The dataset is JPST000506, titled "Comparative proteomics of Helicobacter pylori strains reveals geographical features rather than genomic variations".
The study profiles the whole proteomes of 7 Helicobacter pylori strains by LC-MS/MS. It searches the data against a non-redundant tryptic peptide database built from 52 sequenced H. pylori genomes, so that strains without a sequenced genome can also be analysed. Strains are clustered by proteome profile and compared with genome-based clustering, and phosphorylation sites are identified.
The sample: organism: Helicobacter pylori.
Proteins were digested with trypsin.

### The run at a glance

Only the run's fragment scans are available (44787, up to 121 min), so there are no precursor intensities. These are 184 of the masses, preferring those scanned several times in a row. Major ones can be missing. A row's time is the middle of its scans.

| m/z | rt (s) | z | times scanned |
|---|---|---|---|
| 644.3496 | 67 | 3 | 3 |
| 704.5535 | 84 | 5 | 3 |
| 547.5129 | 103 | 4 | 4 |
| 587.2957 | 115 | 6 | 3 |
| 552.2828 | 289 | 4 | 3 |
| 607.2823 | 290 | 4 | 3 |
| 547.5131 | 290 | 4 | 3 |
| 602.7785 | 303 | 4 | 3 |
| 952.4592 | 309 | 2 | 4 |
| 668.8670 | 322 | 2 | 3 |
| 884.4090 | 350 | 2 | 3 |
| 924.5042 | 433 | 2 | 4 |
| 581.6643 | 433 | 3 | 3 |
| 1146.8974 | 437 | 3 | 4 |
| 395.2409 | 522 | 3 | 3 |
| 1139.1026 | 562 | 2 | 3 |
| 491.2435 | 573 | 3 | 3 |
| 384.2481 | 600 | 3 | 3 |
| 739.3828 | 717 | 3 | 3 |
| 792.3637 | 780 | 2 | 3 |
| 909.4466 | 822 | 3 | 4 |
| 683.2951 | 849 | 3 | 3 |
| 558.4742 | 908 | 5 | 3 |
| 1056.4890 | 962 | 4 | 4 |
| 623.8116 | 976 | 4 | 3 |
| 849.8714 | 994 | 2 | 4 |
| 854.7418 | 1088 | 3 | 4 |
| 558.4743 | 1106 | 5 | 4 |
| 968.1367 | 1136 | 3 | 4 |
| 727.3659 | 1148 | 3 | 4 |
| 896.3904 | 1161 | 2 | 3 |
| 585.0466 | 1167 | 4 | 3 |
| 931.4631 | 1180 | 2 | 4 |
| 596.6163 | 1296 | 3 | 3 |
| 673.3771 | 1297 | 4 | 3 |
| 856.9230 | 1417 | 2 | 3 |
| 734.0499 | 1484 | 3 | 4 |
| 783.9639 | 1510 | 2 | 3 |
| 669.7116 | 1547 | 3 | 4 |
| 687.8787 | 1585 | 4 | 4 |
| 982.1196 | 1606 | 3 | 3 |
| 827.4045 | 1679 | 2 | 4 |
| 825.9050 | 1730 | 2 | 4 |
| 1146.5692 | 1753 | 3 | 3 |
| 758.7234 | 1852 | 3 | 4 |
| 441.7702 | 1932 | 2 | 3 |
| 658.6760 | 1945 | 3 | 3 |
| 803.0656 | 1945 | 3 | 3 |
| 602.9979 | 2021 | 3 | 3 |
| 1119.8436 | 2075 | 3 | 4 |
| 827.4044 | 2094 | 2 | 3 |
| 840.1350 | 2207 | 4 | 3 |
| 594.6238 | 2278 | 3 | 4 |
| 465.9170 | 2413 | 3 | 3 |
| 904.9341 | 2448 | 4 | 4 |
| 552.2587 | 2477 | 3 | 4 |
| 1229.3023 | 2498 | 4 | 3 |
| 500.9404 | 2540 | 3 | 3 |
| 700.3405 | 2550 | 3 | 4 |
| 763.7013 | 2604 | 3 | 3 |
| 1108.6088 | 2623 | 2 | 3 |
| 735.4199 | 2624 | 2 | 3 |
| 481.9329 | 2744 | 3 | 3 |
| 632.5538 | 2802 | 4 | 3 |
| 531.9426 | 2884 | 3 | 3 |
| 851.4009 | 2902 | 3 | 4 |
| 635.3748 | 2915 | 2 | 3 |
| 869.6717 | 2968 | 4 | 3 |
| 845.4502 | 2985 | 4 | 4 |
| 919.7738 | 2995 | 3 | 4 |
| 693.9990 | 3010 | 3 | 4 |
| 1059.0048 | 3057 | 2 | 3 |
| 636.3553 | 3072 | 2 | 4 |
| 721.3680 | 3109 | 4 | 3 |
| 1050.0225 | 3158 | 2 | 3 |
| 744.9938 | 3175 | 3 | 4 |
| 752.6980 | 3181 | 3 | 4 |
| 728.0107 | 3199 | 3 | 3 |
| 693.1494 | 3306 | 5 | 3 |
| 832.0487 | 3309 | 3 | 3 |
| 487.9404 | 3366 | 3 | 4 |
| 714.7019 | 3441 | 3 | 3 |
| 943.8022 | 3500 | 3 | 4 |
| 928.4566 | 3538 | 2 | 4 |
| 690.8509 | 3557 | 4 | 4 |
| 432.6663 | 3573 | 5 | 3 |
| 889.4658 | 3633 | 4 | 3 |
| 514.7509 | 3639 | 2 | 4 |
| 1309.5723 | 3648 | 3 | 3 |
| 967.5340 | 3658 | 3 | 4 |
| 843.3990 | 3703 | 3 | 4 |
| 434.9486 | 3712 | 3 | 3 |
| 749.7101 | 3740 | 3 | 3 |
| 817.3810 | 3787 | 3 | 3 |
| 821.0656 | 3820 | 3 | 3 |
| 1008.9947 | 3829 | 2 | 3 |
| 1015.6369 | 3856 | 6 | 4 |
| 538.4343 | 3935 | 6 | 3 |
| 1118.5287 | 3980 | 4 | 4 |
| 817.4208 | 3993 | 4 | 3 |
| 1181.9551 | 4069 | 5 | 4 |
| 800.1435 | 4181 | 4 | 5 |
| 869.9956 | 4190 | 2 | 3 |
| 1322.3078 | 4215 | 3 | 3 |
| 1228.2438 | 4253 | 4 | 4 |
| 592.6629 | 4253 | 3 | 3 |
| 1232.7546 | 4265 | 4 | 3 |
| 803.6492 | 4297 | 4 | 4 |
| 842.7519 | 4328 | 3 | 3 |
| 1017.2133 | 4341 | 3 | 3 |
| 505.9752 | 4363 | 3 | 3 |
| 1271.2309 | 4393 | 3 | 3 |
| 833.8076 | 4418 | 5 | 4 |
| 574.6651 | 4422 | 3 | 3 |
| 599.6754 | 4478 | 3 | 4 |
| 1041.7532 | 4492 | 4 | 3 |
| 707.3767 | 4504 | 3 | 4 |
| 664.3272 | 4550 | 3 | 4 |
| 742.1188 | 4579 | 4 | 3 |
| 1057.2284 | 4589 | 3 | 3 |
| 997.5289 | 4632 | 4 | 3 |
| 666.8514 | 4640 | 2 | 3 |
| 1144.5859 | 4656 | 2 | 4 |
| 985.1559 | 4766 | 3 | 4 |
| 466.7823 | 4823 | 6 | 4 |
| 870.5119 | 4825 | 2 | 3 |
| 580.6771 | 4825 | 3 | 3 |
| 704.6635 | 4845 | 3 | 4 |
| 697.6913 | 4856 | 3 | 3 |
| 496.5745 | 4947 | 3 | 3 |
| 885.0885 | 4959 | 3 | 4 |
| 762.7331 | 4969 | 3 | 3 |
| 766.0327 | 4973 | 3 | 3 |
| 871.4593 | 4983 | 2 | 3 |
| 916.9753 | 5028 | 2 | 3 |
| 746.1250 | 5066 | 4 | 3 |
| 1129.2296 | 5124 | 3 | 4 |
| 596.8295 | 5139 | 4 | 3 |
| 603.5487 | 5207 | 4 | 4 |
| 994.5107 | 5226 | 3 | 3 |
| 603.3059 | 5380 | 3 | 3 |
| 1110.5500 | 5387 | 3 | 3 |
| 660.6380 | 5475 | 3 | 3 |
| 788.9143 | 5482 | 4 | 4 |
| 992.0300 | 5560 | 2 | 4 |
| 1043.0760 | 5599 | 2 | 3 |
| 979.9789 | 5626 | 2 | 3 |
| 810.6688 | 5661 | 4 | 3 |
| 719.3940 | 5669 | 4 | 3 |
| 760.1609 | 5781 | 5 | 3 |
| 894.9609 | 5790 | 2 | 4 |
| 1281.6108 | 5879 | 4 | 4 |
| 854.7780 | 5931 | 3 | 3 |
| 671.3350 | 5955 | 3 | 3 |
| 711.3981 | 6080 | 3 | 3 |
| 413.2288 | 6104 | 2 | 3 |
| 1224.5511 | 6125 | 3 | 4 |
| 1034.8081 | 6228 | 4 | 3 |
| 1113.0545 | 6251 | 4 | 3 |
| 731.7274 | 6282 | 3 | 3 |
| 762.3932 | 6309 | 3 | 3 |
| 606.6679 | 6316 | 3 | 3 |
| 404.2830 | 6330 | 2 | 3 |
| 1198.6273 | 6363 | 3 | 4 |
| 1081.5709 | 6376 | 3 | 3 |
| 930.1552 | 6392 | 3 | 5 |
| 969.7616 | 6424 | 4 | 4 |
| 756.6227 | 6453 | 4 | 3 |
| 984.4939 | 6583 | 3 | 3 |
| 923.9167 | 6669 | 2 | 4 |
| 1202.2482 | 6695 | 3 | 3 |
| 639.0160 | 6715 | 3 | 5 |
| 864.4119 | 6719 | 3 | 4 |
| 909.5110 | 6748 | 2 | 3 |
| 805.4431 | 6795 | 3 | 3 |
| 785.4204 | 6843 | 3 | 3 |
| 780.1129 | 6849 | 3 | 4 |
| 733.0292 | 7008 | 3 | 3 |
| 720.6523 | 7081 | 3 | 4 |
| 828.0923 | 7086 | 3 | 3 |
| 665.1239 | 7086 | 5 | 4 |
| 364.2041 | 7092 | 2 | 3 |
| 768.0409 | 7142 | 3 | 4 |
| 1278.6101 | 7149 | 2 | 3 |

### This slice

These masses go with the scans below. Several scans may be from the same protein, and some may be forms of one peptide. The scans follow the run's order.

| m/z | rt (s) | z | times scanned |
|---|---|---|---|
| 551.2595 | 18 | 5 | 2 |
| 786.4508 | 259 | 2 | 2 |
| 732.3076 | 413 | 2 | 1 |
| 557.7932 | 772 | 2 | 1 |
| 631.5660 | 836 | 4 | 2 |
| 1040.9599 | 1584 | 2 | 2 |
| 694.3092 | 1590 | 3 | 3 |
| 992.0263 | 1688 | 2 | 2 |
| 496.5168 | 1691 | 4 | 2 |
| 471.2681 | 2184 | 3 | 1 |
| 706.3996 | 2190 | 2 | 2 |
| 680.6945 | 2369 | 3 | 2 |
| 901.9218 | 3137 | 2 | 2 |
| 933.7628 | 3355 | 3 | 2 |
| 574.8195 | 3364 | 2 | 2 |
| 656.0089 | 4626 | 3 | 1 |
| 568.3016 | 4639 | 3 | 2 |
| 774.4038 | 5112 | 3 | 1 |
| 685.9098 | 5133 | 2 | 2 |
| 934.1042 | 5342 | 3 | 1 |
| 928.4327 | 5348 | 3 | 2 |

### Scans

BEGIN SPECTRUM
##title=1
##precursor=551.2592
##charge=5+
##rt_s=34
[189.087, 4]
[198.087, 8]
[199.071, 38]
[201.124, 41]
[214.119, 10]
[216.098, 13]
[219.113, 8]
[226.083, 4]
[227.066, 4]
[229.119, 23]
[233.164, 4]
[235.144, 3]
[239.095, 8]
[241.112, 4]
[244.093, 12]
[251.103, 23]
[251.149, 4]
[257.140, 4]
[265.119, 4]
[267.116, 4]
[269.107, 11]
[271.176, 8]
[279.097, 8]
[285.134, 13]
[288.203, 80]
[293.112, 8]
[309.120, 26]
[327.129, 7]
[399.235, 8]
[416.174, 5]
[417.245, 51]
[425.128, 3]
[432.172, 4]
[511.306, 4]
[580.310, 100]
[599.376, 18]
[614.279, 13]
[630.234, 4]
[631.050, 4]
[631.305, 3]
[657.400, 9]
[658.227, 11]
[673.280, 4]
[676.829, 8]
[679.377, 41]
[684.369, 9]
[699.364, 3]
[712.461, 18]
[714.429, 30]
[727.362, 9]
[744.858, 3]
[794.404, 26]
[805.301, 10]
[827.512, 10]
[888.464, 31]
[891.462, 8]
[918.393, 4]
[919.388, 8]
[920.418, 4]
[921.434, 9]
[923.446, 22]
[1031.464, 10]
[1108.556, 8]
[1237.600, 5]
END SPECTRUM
Interpretation: ESQDYMHFLLHNEGKEDVYEIR (0.90)
Ion assignments:
| m/z | ion |
|---|---|
| 288.203 | y2+ |
| 417.245 | y3+ |
| 580.310 | y4+ |
| 679.377 | y5+ |
| 794.404 | y6+ |
| 923.446 | y7+ |
| 1108.556 | y9+ |
| 1237.600 | y10+ |
| 744.858 | y12++ |
| 271.176 | y2-NH3+ |
| 399.235 | y3-H2O+ |
| 199.071 | b2-H2O+ |
| 327.129 | b3-H2O+ |
| 189.087 | a2+ |
| 198.087 | int. SQ-H2O |
| 216.098 | int. SQ |
| 241.112 | int. MH-CO |
| 244.093 | int. QD |
| 251.103 | int. DY-CO |
| 251.149 | int. LH |
| 257.140 | int. HF-CO |
| 265.119 | int. YE-CO |
| 269.107 | int. MH |
| 279.097 | int. DY |
| 285.134 | int. HF |
| 293.112 | int. YE |
| 416.174 | int. MHF |
| 432.172 | int. YMH |
| 511.306 | int. HFLL |

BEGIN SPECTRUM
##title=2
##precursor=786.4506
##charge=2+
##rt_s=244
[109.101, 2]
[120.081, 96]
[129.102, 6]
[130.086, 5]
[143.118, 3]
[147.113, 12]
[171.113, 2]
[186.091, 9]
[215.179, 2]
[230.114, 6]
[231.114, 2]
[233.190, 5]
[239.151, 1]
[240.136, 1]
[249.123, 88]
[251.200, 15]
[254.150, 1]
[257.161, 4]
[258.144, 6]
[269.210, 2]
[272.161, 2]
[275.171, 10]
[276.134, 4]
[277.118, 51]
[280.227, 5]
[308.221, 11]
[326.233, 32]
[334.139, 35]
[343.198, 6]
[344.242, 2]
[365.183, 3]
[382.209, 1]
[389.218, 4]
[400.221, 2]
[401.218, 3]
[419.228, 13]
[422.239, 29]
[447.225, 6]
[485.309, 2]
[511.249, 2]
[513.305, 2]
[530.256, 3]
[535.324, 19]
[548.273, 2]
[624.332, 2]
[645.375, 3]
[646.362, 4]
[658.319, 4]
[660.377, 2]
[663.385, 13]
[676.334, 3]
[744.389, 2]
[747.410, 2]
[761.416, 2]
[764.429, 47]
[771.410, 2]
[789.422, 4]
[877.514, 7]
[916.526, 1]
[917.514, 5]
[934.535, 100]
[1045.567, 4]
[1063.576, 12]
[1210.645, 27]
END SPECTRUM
Interpretation: KAC[+57.0215]GLQIKIIDGQK (0.90)
Ion assignments:
| m/z | ion |
|---|---|
| 147.113 | y1+ |
| 275.171 | y2+ |
| 447.225 | y4+ |
| 771.410 | b7+ |
| 129.102 | y1-H2O+ |
| 130.086 | y1-NH3+ |
| 257.161 | y2-H2O+ |
| 258.144 | y2-NH3+ |
| 513.305 | y9-NH3++ |

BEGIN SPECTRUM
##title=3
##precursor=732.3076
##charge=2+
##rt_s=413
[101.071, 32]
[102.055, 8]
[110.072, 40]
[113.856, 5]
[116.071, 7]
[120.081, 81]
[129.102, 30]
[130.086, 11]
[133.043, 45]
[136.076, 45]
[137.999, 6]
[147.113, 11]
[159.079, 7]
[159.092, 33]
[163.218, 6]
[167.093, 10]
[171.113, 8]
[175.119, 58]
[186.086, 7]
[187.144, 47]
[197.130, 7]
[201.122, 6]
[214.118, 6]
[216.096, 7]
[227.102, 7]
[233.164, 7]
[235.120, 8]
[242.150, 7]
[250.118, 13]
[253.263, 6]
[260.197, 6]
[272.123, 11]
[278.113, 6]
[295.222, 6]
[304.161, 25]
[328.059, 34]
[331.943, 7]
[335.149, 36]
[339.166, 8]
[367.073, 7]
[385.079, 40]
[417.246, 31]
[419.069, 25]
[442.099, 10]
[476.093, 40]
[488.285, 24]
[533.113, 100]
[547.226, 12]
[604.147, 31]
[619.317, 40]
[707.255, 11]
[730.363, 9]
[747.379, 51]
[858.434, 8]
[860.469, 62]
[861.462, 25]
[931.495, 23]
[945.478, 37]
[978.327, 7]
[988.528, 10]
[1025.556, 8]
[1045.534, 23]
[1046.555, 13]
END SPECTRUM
Interpretation: C[+39.9949]DC[+57.0215]GGALQMALER (0.75) / anything else (0.25)
Ion assignments:
| m/z | ion |
|---|---|
| 175.119 | y1+ |
| 304.161 | y2+ |
| 417.246 | y3+ |
| 488.285 | y4+ |
| 619.317 | y5+ |
| 747.379 | y6+ |
| 860.469 | y7+ |
| 931.495 | y8+ |
| 988.528 | y9+ |
| 1045.534 | y10+ |
| 419.069 | b3+ |
| 476.093 | b4+ |
| 533.113 | b5+ |
| 604.147 | b6+ |
| 730.363 | y6-NH3+ |
| 186.086 | int. GGA |
| 242.150 | int. LQ |
| 101.071 | Q immonium |
| 102.055 | E immonium |
| 133.043 | C(cam) immonium |

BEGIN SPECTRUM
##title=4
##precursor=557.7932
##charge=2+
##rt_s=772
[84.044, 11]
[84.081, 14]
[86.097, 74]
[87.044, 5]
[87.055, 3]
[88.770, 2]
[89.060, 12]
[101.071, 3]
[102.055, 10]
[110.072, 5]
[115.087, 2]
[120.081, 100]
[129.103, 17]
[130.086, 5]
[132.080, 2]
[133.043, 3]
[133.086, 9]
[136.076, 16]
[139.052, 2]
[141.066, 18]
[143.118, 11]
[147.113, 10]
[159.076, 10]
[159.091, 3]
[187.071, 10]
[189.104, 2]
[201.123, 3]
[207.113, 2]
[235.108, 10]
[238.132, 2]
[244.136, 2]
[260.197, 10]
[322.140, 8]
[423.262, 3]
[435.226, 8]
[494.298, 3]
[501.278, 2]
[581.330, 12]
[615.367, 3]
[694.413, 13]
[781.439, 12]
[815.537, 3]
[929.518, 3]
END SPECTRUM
Interpretation: ADFSLSAYLK (0.99)
Ion assignments:
| m/z | ion |
|---|---|
| 147.113 | y1+ |
| 260.197 | y2+ |
| 423.262 | y3+ |
| 494.298 | y4+ |
| 581.330 | y5+ |
| 694.413 | y6+ |
| 781.439 | y7+ |
| 187.071 | b2+ |
| 129.103 | y1-H2O+ |
| 130.086 | y1-NH3+ |
| 159.076 | a2+ |
| 201.123 | int. SL |
| 207.113 | int. FS-CO |
| 235.108 | int. FS |
| 322.140 | int. SAY |
| 435.226 | int. FSLS |
| 84.081 | K-NH3 immonium |
| 86.097 | L/I immonium |
| 120.081 | F immonium |
| 136.076 | Y immonium |

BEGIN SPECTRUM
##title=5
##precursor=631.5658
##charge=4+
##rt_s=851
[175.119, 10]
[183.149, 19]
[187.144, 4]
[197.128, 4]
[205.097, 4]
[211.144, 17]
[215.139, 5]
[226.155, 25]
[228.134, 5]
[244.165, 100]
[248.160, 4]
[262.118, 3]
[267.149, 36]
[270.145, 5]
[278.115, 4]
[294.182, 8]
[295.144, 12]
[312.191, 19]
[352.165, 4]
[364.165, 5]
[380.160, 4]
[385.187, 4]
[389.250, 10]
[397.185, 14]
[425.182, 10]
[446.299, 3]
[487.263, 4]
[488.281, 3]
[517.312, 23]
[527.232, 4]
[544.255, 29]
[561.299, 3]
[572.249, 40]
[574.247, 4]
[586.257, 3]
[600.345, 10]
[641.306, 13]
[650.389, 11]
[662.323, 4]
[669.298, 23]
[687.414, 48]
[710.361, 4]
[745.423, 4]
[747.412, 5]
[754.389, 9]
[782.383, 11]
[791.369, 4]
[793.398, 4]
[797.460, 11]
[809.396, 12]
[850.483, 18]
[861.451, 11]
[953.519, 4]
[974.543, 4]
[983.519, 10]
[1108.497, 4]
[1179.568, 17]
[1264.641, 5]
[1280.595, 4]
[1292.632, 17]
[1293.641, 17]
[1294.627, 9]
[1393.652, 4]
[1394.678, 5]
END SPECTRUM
Interpretation: not identified

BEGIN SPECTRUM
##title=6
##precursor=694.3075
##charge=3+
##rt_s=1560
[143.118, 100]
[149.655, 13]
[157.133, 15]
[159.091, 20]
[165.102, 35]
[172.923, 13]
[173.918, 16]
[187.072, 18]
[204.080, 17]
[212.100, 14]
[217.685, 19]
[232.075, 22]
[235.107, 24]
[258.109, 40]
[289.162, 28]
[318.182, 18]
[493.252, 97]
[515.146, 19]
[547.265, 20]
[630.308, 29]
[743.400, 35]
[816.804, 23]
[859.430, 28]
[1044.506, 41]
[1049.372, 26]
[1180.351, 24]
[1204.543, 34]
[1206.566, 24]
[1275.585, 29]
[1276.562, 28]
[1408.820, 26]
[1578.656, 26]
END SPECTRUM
Interpretation: GLFC[+57.0215]AGEAAC[+57.0215]WDLHGFNR (0.90)
Ion assignments:
| m/z | ion |
|---|---|
| 289.162 | y2+ |
| 493.252 | y4+ |
| 630.308 | y5+ |
| 743.400 | y6+ |
| 1044.506 | y8+ |
| 1204.543 | y9+ |
| 1275.585 | y10+ |
| 318.182 | b3+ |
| 143.118 | a2+ |
| 187.072 | int. GE |
| 204.080 | int. C[+57.0215]A-CO |
| 232.075 | int. C[+57.0215]A |
| 258.109 | int. AGE |
| 159.091 | W immonium |

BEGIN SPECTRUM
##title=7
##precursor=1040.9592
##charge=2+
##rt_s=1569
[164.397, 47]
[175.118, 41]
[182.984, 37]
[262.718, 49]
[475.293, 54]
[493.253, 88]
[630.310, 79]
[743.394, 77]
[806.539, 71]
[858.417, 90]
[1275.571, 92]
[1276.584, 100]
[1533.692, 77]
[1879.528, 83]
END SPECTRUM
Same neutral mass as scan 6, at another charge and at about the same time. Recurring here: that scan's y4+, y5+, y6+ and y10+.
Interpretation: GLFC[+57.0215]AGEAAC[+57.0215]WDLHGFNR (0.90)
Ion assignments:
| m/z | ion |
|---|---|
| 175.118 | y1+ |
| 493.253 | y4+ |
| 630.310 | y5+ |
| 743.394 | y6+ |
| 858.417 | y7+ |
| 1275.571 | y10+ |
| 1276.584 | y10+ iso1 |

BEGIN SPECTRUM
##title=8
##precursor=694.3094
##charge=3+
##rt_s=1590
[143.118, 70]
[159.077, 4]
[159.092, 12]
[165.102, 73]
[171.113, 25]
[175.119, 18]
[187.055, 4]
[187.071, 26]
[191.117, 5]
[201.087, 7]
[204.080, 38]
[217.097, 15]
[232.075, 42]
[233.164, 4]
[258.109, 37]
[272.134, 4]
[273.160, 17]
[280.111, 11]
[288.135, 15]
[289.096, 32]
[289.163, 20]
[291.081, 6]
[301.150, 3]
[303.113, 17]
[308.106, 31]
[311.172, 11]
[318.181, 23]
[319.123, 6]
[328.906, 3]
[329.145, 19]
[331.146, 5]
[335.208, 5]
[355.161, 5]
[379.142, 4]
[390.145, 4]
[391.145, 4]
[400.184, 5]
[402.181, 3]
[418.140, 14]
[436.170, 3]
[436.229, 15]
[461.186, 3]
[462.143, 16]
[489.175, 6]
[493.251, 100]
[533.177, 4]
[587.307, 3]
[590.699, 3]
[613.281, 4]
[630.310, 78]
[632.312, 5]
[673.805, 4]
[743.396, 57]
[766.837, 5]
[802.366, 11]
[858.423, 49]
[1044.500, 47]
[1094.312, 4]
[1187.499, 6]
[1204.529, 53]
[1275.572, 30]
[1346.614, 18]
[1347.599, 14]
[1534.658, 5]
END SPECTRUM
Same neutral mass as scan 7, in a different charge state and at about the same time. Shared peaks include that scan's y1+, y4+, y5+, y6+, y7+ and y10+.
Interpretation: GLFC[+57.0215]AGEAAC[+57.0215]WDLHGFNR (0.99)
Ion assignments:
| m/z | ion |
|---|---|
| 175.119 | y1+ |
| 289.163 | y2+ |
| 436.229 | y3+ |
| 493.251 | y4+ |
| 630.310 | y5+ |
| 743.396 | y6+ |
| 858.423 | y7+ |
| 1044.500 | y8+ |
| 1204.529 | y9+ |
| 1275.572 | y10+ |
| 1346.614 | y11+ |
| 673.805 | y11++ |
| 766.837 | y13++ |
| 802.366 | y14++ |
| 171.113 | b2+ |
| 318.181 | b3+ |
| 272.134 | y2-NH3+ |
| 613.281 | y5-NH3+ |
| 1187.499 | y9-NH3+ |
| 143.118 | a2+ |
| 159.077 | int. GE-CO |
| 187.071 | int. GE |
| 201.087 | int. EA |
| 204.080 | int. C[+57.0215]A-CO |
| 232.075 | int. C[+57.0215]A |
| 258.109 | int. AGE |
| 280.111 | int. FC[+57.0215]-CO |
| 289.096 | int. C[+57.0215]AG |
| 303.113 | int. AAC[+57.0215] |
| 308.106 | int. FC[+57.0215] |
| 329.145 | int. AGEA |
| 379.142 | int. FC[+57.0215]A |
| 418.140 | int. C[+57.0215]AGE |
| 462.143 | int. C[+57.0215]WD |
| 533.177 | int. AC[+57.0215]WD |
| 159.092 | W immonium |

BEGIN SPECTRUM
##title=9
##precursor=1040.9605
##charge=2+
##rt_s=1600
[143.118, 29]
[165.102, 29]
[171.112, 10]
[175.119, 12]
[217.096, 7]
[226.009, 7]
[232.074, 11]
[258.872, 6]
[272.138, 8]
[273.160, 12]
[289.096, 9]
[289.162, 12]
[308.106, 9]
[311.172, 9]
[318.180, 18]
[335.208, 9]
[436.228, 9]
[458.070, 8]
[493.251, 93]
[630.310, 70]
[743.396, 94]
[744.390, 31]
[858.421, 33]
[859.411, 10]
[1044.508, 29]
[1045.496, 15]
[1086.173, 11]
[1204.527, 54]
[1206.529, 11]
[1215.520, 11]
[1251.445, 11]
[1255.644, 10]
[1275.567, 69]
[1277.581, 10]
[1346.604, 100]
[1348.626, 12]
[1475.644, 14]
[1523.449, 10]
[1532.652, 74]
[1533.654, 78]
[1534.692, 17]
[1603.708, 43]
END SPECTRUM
The same neutral mass as scan 8, in a different charge state and at about the same time. Shared peaks include that scan's y4+, y5+, y6+, y7+, y8+, y9+, y10+ and y11+.
Interpretation: GLFC[+57.0215]AGEAAC[+57.0215]WDLHGFNR (0.99)
Ion assignments:
| m/z | ion |
|---|---|
| 175.119 | y1+ |
| 289.162 | y2+ |
| 436.228 | y3+ |
| 493.251 | y4+ |
| 630.310 | y5+ |
| 743.396 | y6+ |
| 858.421 | y7+ |
| 1044.508 | y8+ |
| 1204.527 | y9+ |
| 1275.567 | y10+ |
| 1346.604 | y11+ |
| 1475.644 | y12+ |
| 1532.652 | y13+ |
| 1603.708 | y14+ |
| 171.112 | b2+ |
| 318.180 | b3+ |
| 272.138 | y2-NH3+ |
| 143.118 | a2+ |
| 232.074 | int. C[+57.0215]A |
| 289.096 | int. C[+57.0215]AG |
| 308.106 | int. FC[+57.0215] |
| 1533.654 | y13+ iso1 |

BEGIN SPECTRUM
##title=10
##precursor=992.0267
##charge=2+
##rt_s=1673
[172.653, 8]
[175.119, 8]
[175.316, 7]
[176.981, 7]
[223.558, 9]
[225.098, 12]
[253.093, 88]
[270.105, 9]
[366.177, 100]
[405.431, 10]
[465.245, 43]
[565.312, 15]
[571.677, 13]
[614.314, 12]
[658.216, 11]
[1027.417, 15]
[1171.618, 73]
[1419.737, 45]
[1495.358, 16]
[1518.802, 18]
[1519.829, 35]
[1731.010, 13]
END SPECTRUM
Interpretation: DHLVVFTPNFSQNPLVR (0.90)
Ion assignments:
| m/z | ion |
|---|---|
| 175.119 | y1+ |
| 1171.618 | y10+ |
| 1419.737 | y12+ |
| 1518.802 | y13+ |
| 253.093 | b2+ |
| 366.177 | b3+ |
| 465.245 | b4+ |
| 225.098 | a2+ |

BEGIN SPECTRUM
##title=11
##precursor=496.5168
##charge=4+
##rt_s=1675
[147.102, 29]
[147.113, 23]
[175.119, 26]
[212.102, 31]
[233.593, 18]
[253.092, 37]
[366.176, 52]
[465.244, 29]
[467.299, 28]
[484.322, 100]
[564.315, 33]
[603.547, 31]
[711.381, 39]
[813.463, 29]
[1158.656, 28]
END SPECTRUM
The same neutral mass as scan 10, at another charge and at about the same time. Shared peaks include that scan's b2+, b3+, b4+ and y1+.
Interpretation: DHLVVFTPNFSQNPLVR (0.99)
Ion assignments:
| m/z | ion |
|---|---|
| 175.119 | y1+ |
| 484.322 | y4+ |
| 813.463 | y7+ |
| 253.092 | b2+ |
| 366.176 | b3+ |
| 465.244 | b4+ |
| 564.315 | b5+ |
| 711.381 | b6+ |
| 467.299 | y4-NH3+ |
| 212.102 | int. PN |

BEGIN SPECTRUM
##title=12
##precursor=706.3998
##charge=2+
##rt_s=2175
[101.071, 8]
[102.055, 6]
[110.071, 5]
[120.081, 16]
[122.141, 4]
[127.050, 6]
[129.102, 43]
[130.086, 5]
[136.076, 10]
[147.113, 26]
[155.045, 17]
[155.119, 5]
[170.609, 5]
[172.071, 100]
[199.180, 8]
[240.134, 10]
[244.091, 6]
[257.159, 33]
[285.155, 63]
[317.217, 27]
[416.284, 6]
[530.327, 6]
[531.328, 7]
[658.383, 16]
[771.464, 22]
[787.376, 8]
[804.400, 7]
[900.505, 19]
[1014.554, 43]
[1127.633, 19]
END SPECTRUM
Interpretation: GNILNELQNVGLK (0.99)
Ion assignments:
| m/z | ion |
|---|---|
| 147.113 | y1+ |
| 317.217 | y3+ |
| 416.284 | y4+ |
| 530.327 | y5+ |
| 658.383 | y6+ |
| 771.464 | y7+ |
| 900.505 | y8+ |
| 1014.554 | y9+ |
| 1127.633 | y10+ |
| 172.071 | b2+ |
| 285.155 | b3+ |
| 129.102 | y1-H2O+ |
| 130.086 | y1-NH3+ |
| 155.045 | b2-NH3+ |
| 257.159 | a3+ |
| 244.091 | int. NE |
| 101.071 | Q immonium |
| 102.055 | E immonium |

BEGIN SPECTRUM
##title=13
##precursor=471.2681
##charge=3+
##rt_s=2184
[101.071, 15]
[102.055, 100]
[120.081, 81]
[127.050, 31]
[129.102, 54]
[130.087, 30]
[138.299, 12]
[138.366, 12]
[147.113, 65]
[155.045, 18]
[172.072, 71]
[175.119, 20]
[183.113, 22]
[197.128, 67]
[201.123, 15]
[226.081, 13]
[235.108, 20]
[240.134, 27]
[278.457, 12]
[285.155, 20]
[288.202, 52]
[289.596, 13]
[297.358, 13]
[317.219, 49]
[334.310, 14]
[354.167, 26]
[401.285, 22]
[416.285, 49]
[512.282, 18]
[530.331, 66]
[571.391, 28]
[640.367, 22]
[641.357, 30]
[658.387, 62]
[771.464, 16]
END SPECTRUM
Same neutral mass as scan 12, in a different charge state and at about the same time. Shared peaks include scan 12's b2+, b3+, y1+, y3+, y4+, y5+ and y6+.
Interpretation: GNILNELQNVGLK (0.99)
Ion assignments:
| m/z | ion |
|---|---|
| 147.113 | y1+ |
| 317.219 | y3+ |
| 416.285 | y4+ |
| 530.331 | y5+ |
| 658.387 | y6+ |
| 172.072 | b2+ |
| 285.155 | b3+ |
| 512.282 | b5+ |
| 129.102 | y1-H2O+ |
| 130.087 | y1-NH3+ |
| 641.357 | y6-NH3+ |
| 155.045 | b2-NH3+ |
| 101.071 | Q immonium |
| 102.055 | E immonium |

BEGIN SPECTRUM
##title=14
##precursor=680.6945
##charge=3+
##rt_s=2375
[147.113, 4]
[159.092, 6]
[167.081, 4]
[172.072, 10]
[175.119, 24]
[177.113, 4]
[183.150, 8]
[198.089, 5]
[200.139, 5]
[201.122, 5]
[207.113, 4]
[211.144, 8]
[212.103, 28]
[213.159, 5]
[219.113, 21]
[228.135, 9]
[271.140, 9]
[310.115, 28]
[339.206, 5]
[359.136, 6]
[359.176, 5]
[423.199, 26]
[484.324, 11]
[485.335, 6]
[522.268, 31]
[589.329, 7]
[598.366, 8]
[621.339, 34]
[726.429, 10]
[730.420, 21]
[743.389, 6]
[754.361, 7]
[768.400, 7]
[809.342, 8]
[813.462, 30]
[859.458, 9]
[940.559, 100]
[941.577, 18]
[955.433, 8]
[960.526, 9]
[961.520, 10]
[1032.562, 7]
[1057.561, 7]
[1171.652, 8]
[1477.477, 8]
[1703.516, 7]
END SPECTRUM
Against scan 10, the neutral mass is about 57.02 Da heavier. The peaks in common include scan 10's y1+. Shifted by that mass: scan 10's b2+ to 310.115, b3+ to 423.199, b4+ to 522.268.
Interpretation: [+57.0215]-DHLVVFTPNFSQNPLVR (0.60) / DH[+57.0215]LVVFTPNFSQNPLVR (0.10) / anything else (0.30)
Ion assignments (best match):
| m/z | ion |
|---|---|
| 175.119 | y1+ |
| 484.324 | y4+ |
| 598.366 | y5+ |
| 726.429 | y6+ |
| 813.462 | y7+ |
| 960.526 | y8+ |
| 310.115 | b2+ |
| 423.199 | b3+ |
| 212.103 | b3++ |
| 522.268 | b4+ |
| 621.339 | b5+ |
| 768.400 | b6+ |
| 183.150 | int. PL-CO |
| 211.144 | int. PL |
| 213.159 | int. LV |

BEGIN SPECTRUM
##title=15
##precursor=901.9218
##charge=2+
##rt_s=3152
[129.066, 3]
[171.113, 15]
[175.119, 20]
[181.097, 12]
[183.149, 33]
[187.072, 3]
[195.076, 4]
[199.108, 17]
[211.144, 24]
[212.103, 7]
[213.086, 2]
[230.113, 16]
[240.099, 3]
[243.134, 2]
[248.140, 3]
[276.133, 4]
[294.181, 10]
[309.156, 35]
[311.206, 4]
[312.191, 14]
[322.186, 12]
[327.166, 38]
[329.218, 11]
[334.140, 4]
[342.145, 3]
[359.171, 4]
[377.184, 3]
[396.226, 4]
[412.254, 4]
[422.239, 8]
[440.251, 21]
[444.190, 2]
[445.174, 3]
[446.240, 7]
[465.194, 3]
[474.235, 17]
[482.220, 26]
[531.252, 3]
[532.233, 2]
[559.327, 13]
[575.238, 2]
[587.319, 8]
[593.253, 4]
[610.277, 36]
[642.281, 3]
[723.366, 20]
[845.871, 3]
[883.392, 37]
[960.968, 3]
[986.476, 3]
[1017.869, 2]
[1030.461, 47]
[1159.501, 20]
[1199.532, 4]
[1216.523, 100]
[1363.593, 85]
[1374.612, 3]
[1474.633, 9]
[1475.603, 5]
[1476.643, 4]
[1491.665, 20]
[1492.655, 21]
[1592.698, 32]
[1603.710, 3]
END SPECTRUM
Interpretation: LPTQFGEFC[+57.0215]IQC[+57.0215]FR (0.99)
Ion assignments:
| m/z | ion |
|---|---|
| 175.119 | y1+ |
| 322.186 | y2+ |
| 482.220 | y3+ |
| 610.277 | y4+ |
| 723.366 | y5+ |
| 883.392 | y6+ |
| 1030.461 | y7+ |
| 1159.501 | y8+ |
| 1216.523 | y9+ |
| 1363.593 | y10+ |
| 1491.665 | y11+ |
| 1592.698 | y12+ |
| 211.144 | b2+ |
| 312.191 | b3+ |
| 440.251 | b4+ |
| 587.319 | b5+ |
| 465.194 | y3-NH3+ |
| 593.253 | y4-NH3+ |
| 1474.633 | y11-NH3+ |
| 294.181 | b3-H2O+ |
| 422.239 | b4-H2O+ |
| 183.149 | a2+ |
| 412.254 | a4+ |
| 559.327 | a5+ |
| 171.113 | int. PT-CO |
| 181.097 | int. PT-H2O |
| 187.072 | int. GE |
| 199.108 | int. PT |
| 212.103 | int. TQ-H2O |
| 230.113 | int. TQ |
| 248.140 | int. QF-CO |
| 276.133 | int. QF |
| 309.156 | int. PTQ-H2O |
| 327.166 | int. PTQ |
| 334.140 | int. FGE |
| 359.171 | int. TQF-H2O |
| 377.184 | int. TQF |
| 474.235 | int. PTQF |
| 1492.655 | y11+ iso1 |

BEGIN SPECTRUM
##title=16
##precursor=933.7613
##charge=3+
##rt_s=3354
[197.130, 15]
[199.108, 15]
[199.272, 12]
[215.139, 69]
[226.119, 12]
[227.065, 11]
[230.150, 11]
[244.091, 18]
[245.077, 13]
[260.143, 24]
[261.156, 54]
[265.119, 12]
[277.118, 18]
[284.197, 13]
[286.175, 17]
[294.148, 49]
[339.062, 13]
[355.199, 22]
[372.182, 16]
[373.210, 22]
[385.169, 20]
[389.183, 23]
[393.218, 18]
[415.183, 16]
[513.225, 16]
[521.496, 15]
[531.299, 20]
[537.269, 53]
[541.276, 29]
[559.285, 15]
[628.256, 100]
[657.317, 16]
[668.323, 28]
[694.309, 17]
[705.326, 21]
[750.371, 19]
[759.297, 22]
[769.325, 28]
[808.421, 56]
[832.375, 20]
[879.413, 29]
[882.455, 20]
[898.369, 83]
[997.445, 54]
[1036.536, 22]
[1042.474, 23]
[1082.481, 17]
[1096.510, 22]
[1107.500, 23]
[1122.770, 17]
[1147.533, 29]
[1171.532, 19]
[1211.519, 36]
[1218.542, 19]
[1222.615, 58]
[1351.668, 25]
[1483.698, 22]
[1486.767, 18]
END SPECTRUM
Interpretation: TLASWPSAEQDMPTIEYEELDVM[+15.9949]K (0.90)
Ion assignments:
| m/z | ion |
|---|---|
| 294.148 | y2+ |
| 393.218 | y3+ |
| 750.371 | y6+ |
| 879.413 | y7+ |
| 1042.474 | y8+ |
| 1171.532 | y9+ |
| 215.139 | b2+ |
| 286.175 | b3+ |
| 373.210 | b4+ |
| 559.285 | b5+ |
| 230.150 | y2-CH4SO+ |
| 277.118 | y2-NH3+ |
| 513.225 | y8-NH3++ |
| 197.130 | b2-H2O+ |
| 355.199 | b4-H2O+ |
| 541.276 | b5-H2O+ |
| 385.169 | int. PSAE |
| 628.256 | int. PSAEQD |

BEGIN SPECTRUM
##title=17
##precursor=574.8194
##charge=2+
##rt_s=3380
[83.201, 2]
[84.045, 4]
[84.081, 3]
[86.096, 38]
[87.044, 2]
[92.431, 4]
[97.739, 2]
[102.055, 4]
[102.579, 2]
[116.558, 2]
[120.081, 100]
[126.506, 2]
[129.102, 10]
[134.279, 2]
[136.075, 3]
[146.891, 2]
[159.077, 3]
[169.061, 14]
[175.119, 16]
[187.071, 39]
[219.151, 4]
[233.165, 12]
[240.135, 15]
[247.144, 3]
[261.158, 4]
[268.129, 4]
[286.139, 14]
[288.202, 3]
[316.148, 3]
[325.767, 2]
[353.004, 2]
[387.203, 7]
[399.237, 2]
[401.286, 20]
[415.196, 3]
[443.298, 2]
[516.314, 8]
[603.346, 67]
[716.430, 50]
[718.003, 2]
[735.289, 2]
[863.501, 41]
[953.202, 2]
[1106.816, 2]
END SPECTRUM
Interpretation: EGVFLSDLLR (0.99)
Ion assignments:
| m/z | ion |
|---|---|
| 175.119 | y1+ |
| 288.202 | y2+ |
| 401.286 | y3+ |
| 516.314 | y4+ |
| 603.346 | y5+ |
| 716.430 | y6+ |
| 863.501 | y7+ |
| 187.071 | b2+ |
| 286.139 | b3+ |
| 169.061 | b2-H2O+ |
| 268.129 | b3-H2O+ |
| 415.196 | b4-H2O+ |
| 102.055 | a1+ |
| 159.077 | a2+ |
| 219.151 | int. VF-CO |
| 233.165 | int. FL-CO |
| 247.144 | int. VF |
| 261.158 | int. FL |
| 316.148 | int. LSD |
| 84.045 | E-H2O immonium |
| 86.096 | L/I immonium |
| 120.081 | F immonium |

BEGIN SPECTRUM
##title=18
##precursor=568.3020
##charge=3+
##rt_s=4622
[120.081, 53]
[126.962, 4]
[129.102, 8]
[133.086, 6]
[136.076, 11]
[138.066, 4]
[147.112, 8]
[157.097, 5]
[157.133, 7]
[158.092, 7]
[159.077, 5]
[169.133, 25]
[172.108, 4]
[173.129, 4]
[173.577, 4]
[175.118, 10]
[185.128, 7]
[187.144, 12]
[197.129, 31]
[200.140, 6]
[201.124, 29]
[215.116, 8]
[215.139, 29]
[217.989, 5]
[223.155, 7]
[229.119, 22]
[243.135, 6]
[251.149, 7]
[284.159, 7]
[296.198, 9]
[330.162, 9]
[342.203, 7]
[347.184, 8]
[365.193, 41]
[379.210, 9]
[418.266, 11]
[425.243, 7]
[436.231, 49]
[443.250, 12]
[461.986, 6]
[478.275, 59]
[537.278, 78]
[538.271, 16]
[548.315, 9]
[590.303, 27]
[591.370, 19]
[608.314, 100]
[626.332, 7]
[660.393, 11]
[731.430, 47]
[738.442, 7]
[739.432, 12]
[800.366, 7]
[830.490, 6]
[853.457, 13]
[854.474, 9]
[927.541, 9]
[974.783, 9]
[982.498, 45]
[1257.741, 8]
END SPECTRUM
Interpretation: NIHIIFDEIATGFGR (0.99)
Ion assignments:
| m/z | ion |
|---|---|
| 175.118 | y1+ |
| 379.210 | y3+ |
| 436.231 | y4+ |
| 537.278 | y5+ |
| 608.314 | y6+ |
| 365.193 | b3+ |
| 478.275 | b4+ |
| 591.370 | b5+ |
| 738.442 | b6+ |
| 853.457 | b7+ |
| 982.498 | b8+ |
| 158.092 | y1-NH3+ |
| 215.116 | y2-NH3+ |
| 590.303 | y6-H2O+ |
| 347.184 | b3-H2O+ |
| 200.140 | a2+ |
| 157.133 | int. IA-CO |
| 159.077 | int. TG |
| 185.128 | int. IA |
| 215.139 | int. EI-CO |
| 223.155 | int. IH-CO |
| 243.135 | int. EI |
| 251.149 | int. IH |
| 120.081 | F immonium |

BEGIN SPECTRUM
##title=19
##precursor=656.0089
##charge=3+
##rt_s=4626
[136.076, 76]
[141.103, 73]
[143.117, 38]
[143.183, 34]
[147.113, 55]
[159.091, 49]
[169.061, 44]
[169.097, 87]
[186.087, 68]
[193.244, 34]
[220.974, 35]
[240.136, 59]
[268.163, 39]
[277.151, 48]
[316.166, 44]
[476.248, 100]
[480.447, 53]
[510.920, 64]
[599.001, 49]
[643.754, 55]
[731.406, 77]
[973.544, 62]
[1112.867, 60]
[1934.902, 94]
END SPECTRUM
Interpretation: GQFVVFSMPEIGVVGANSK (0.90)
Ion assignments:
| m/z | ion |
|---|---|
| 147.113 | y1+ |
| 476.248 | y5+ |
| 731.406 | y8+ |
| 973.544 | y10+ |
| 186.087 | b2+ |
| 169.061 | b2-NH3+ |

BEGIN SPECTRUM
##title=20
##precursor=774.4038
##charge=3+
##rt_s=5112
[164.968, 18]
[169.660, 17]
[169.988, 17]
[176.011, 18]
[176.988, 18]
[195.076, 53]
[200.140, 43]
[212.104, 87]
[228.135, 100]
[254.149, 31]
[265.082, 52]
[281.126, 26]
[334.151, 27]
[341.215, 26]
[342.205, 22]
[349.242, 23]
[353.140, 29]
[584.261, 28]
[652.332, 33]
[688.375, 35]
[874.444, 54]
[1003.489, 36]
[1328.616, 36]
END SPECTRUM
Interpretation: NPSALNIVLASTHEGEEELGLK (0.60) / anything else (0.40)
Ion assignments:
| m/z | ion |
|---|---|
| 688.375 | y6+ |
| 874.444 | y8+ |
| 1003.489 | y9+ |
| 1328.616 | y12+ |
| 212.104 | b2+ |
| 195.076 | b2-NH3+ |
| 281.126 | b3-H2O+ |
| 353.140 | b4-NH3+ |
| 341.215 | int. LNI |

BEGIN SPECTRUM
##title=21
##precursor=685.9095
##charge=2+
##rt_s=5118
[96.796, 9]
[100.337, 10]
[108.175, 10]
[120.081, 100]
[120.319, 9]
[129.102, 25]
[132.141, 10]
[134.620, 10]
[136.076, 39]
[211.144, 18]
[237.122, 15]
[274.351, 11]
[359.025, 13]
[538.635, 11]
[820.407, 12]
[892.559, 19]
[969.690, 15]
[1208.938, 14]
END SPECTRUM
Interpretation: LVKPIPLMIEFA (0.60) / anything else (0.40)
Ion assignments:
| m/z | ion |
|---|---|
| 237.122 | y2+ |
| 892.559 | b8+ |
| 120.081 | F immonium |

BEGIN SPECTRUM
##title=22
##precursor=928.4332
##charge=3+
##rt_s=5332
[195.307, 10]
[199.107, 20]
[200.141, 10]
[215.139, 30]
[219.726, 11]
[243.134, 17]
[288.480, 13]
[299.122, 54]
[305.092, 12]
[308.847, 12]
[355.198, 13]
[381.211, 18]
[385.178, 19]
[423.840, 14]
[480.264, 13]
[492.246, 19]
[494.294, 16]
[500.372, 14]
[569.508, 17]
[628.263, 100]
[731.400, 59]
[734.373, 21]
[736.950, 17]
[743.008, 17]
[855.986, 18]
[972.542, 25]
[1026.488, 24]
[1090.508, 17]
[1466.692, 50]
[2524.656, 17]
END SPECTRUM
Compared with scan 16, the neutral mass is about 15.98 Da lighter. The peaks in common include scan 16's b2+. Moved by the same mass: that scan's y6+ to 734.373, y8+ to 1026.488.
Interpretation: TLASWPSAEQDMPTIEYEELDVMK (0.60) / anything else (0.40)
Ion assignments:
| m/z | ion |
|---|---|
| 492.246 | y4+ |
| 734.373 | y6+ |
| 1026.488 | y8+ |
| 1466.692 | y12+ |
| 215.139 | b2+ |
| 355.198 | b4-H2O+ |

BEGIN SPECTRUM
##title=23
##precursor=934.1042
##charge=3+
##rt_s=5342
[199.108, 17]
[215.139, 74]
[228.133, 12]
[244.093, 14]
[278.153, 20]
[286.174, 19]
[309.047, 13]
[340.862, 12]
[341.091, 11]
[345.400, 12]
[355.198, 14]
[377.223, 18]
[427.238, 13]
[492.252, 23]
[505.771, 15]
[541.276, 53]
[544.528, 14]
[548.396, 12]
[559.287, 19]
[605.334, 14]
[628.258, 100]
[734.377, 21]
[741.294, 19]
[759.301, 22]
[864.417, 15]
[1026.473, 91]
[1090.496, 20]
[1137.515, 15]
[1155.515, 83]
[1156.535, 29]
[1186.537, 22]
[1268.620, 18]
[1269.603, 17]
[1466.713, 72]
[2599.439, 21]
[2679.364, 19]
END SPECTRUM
Interpretation: TLASWPSAEQDM[+15.9949]PTIEYEELDVMK at M+1 (0.80) / TLASWPSTDQDMPTIEYEELDVMK at M+1 (0.05)
Ion assignments (best match):
| m/z | ion |
|---|---|
| 278.153 | y2+ |
| 377.223 | y3+ |
| 492.252 | y4+ |
| 605.334 | y5+ |
| 734.377 | y6+ |
| 1026.473 | y8+ |
| 1155.515 | y9+ |
| 1268.620 | y10+ |
| 1466.713 | y12+ |
| 215.139 | b2+ |
| 286.174 | b3+ |
| 559.287 | b5+ |
| 1186.537 | b11+ |
| 1137.515 | y9-H2O+ |
| 355.198 | b4-H2O+ |
| 541.276 | b5-H2O+ |
| 199.108 | int. PT |
| 244.093 | int. QD |
| 628.258 | int. PSAEQD |

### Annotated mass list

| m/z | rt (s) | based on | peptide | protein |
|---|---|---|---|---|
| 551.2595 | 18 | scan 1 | ESQDYMHFLLHNEGKEDVYEIR | frdA |
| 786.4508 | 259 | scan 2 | KAC[+57.0215]GLQIKIIDGQK | Guanosine polyphosphate pyrophosphohydrolase (A0ABD6QY55) |
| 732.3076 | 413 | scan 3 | C[+39.9949]DC[+57.0215]GGALQMALER (uncertain) | ribA, if the peptide is right |
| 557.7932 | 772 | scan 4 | ADFSLSAYLK | carA |
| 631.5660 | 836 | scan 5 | not assigned | - |
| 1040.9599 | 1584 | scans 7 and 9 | GLFC[+57.0215]AGEAAC[+57.0215]WDLHGFNR | frdA |
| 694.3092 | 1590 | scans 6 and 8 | GLFC[+57.0215]AGEAAC[+57.0215]WDLHGFNR | frdA |
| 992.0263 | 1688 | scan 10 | DHLVVFTPNFSQNPLVR | ribA |
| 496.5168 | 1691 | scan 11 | DHLVVFTPNFSQNPLVR | ribA |
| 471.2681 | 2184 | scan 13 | GNILNELQNVGLK | carA |
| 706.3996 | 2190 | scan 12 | GNILNELQNVGLK | carA |
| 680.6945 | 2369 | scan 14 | [+57.0215]-DHLVVFTPNFSQNPLVR (uncertain) | ribA, if the peptide is right |
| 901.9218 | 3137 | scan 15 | LPTQFGEFC[+57.0215]IQC[+57.0215]FR | ribA |
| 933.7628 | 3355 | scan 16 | TLASWPSAEQDMPTIEYEELDVM[+15.9949]K | frdA |
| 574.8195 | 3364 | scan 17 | EGVFLSDLLR | Guanosine polyphosphate pyrophosphohydrolase (A0ABD6QY55) |
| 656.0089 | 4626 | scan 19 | GQFVVFSMPEIGVVGANSK | carA |
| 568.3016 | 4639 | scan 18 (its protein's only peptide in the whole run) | NIHIIFDEIATGFGR | bioA (rests on one peptide) |
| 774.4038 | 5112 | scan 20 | NPSALNIVLASTHEGEEELGLK (uncertain) | 3-deoxy-D-manno-octulosonic acid transferase (A0AAE7AT45), if the peptide is right |
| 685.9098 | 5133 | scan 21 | LVKPIPLMIEFA (uncertain) | a variant or close relative of Guanosine polyphosphate pyrophosphohydrolase (A0ABD6QY55), if the peptide is right |
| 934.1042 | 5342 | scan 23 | TLASWPSAEQDM[+15.9949]PTIEYEELDVMK at M+1 (uncertain) | frdA, if the peptide is right |
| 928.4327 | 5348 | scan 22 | TLASWPSAEQDMPTIEYEELDVMK (uncertain) | frdA, if the peptide is right |

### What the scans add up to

- Scans 1, 6, 7, 8, 9 and 16: 3 peptides of Fumarate reductase flavoprotein subunit (frdA, Q9ZMP0). These scans cover residues 414-431, 473-494 and 591-614 of its 714 residues. Scans 22 and 23 may belong here too.
- Scans 2 and 17: 2 peptides of Guanosine polyphosphate pyrophosphohydrolase (B0X56_02605, A0ABD6QY55). These scans cover residues 101-114 and 288-297 of its 484 residues. Scan 21 may belong here too.
- Scans 4, 12, 13 and 19: 3 peptides of Carbamoyl phosphate synthase small chain (carA, A0ABD7CDD1). These scans cover residues 47-65, 90-99 and 198-210 of its 375 residues.
- Scans 10, 11 and 15: 2 peptides of GTP cyclohydrolase-2 (ribA, A0A086RTH6). These scans cover residues 12-25 and 34-50 of its 192 residues. Scans 3 and 14 may belong here too.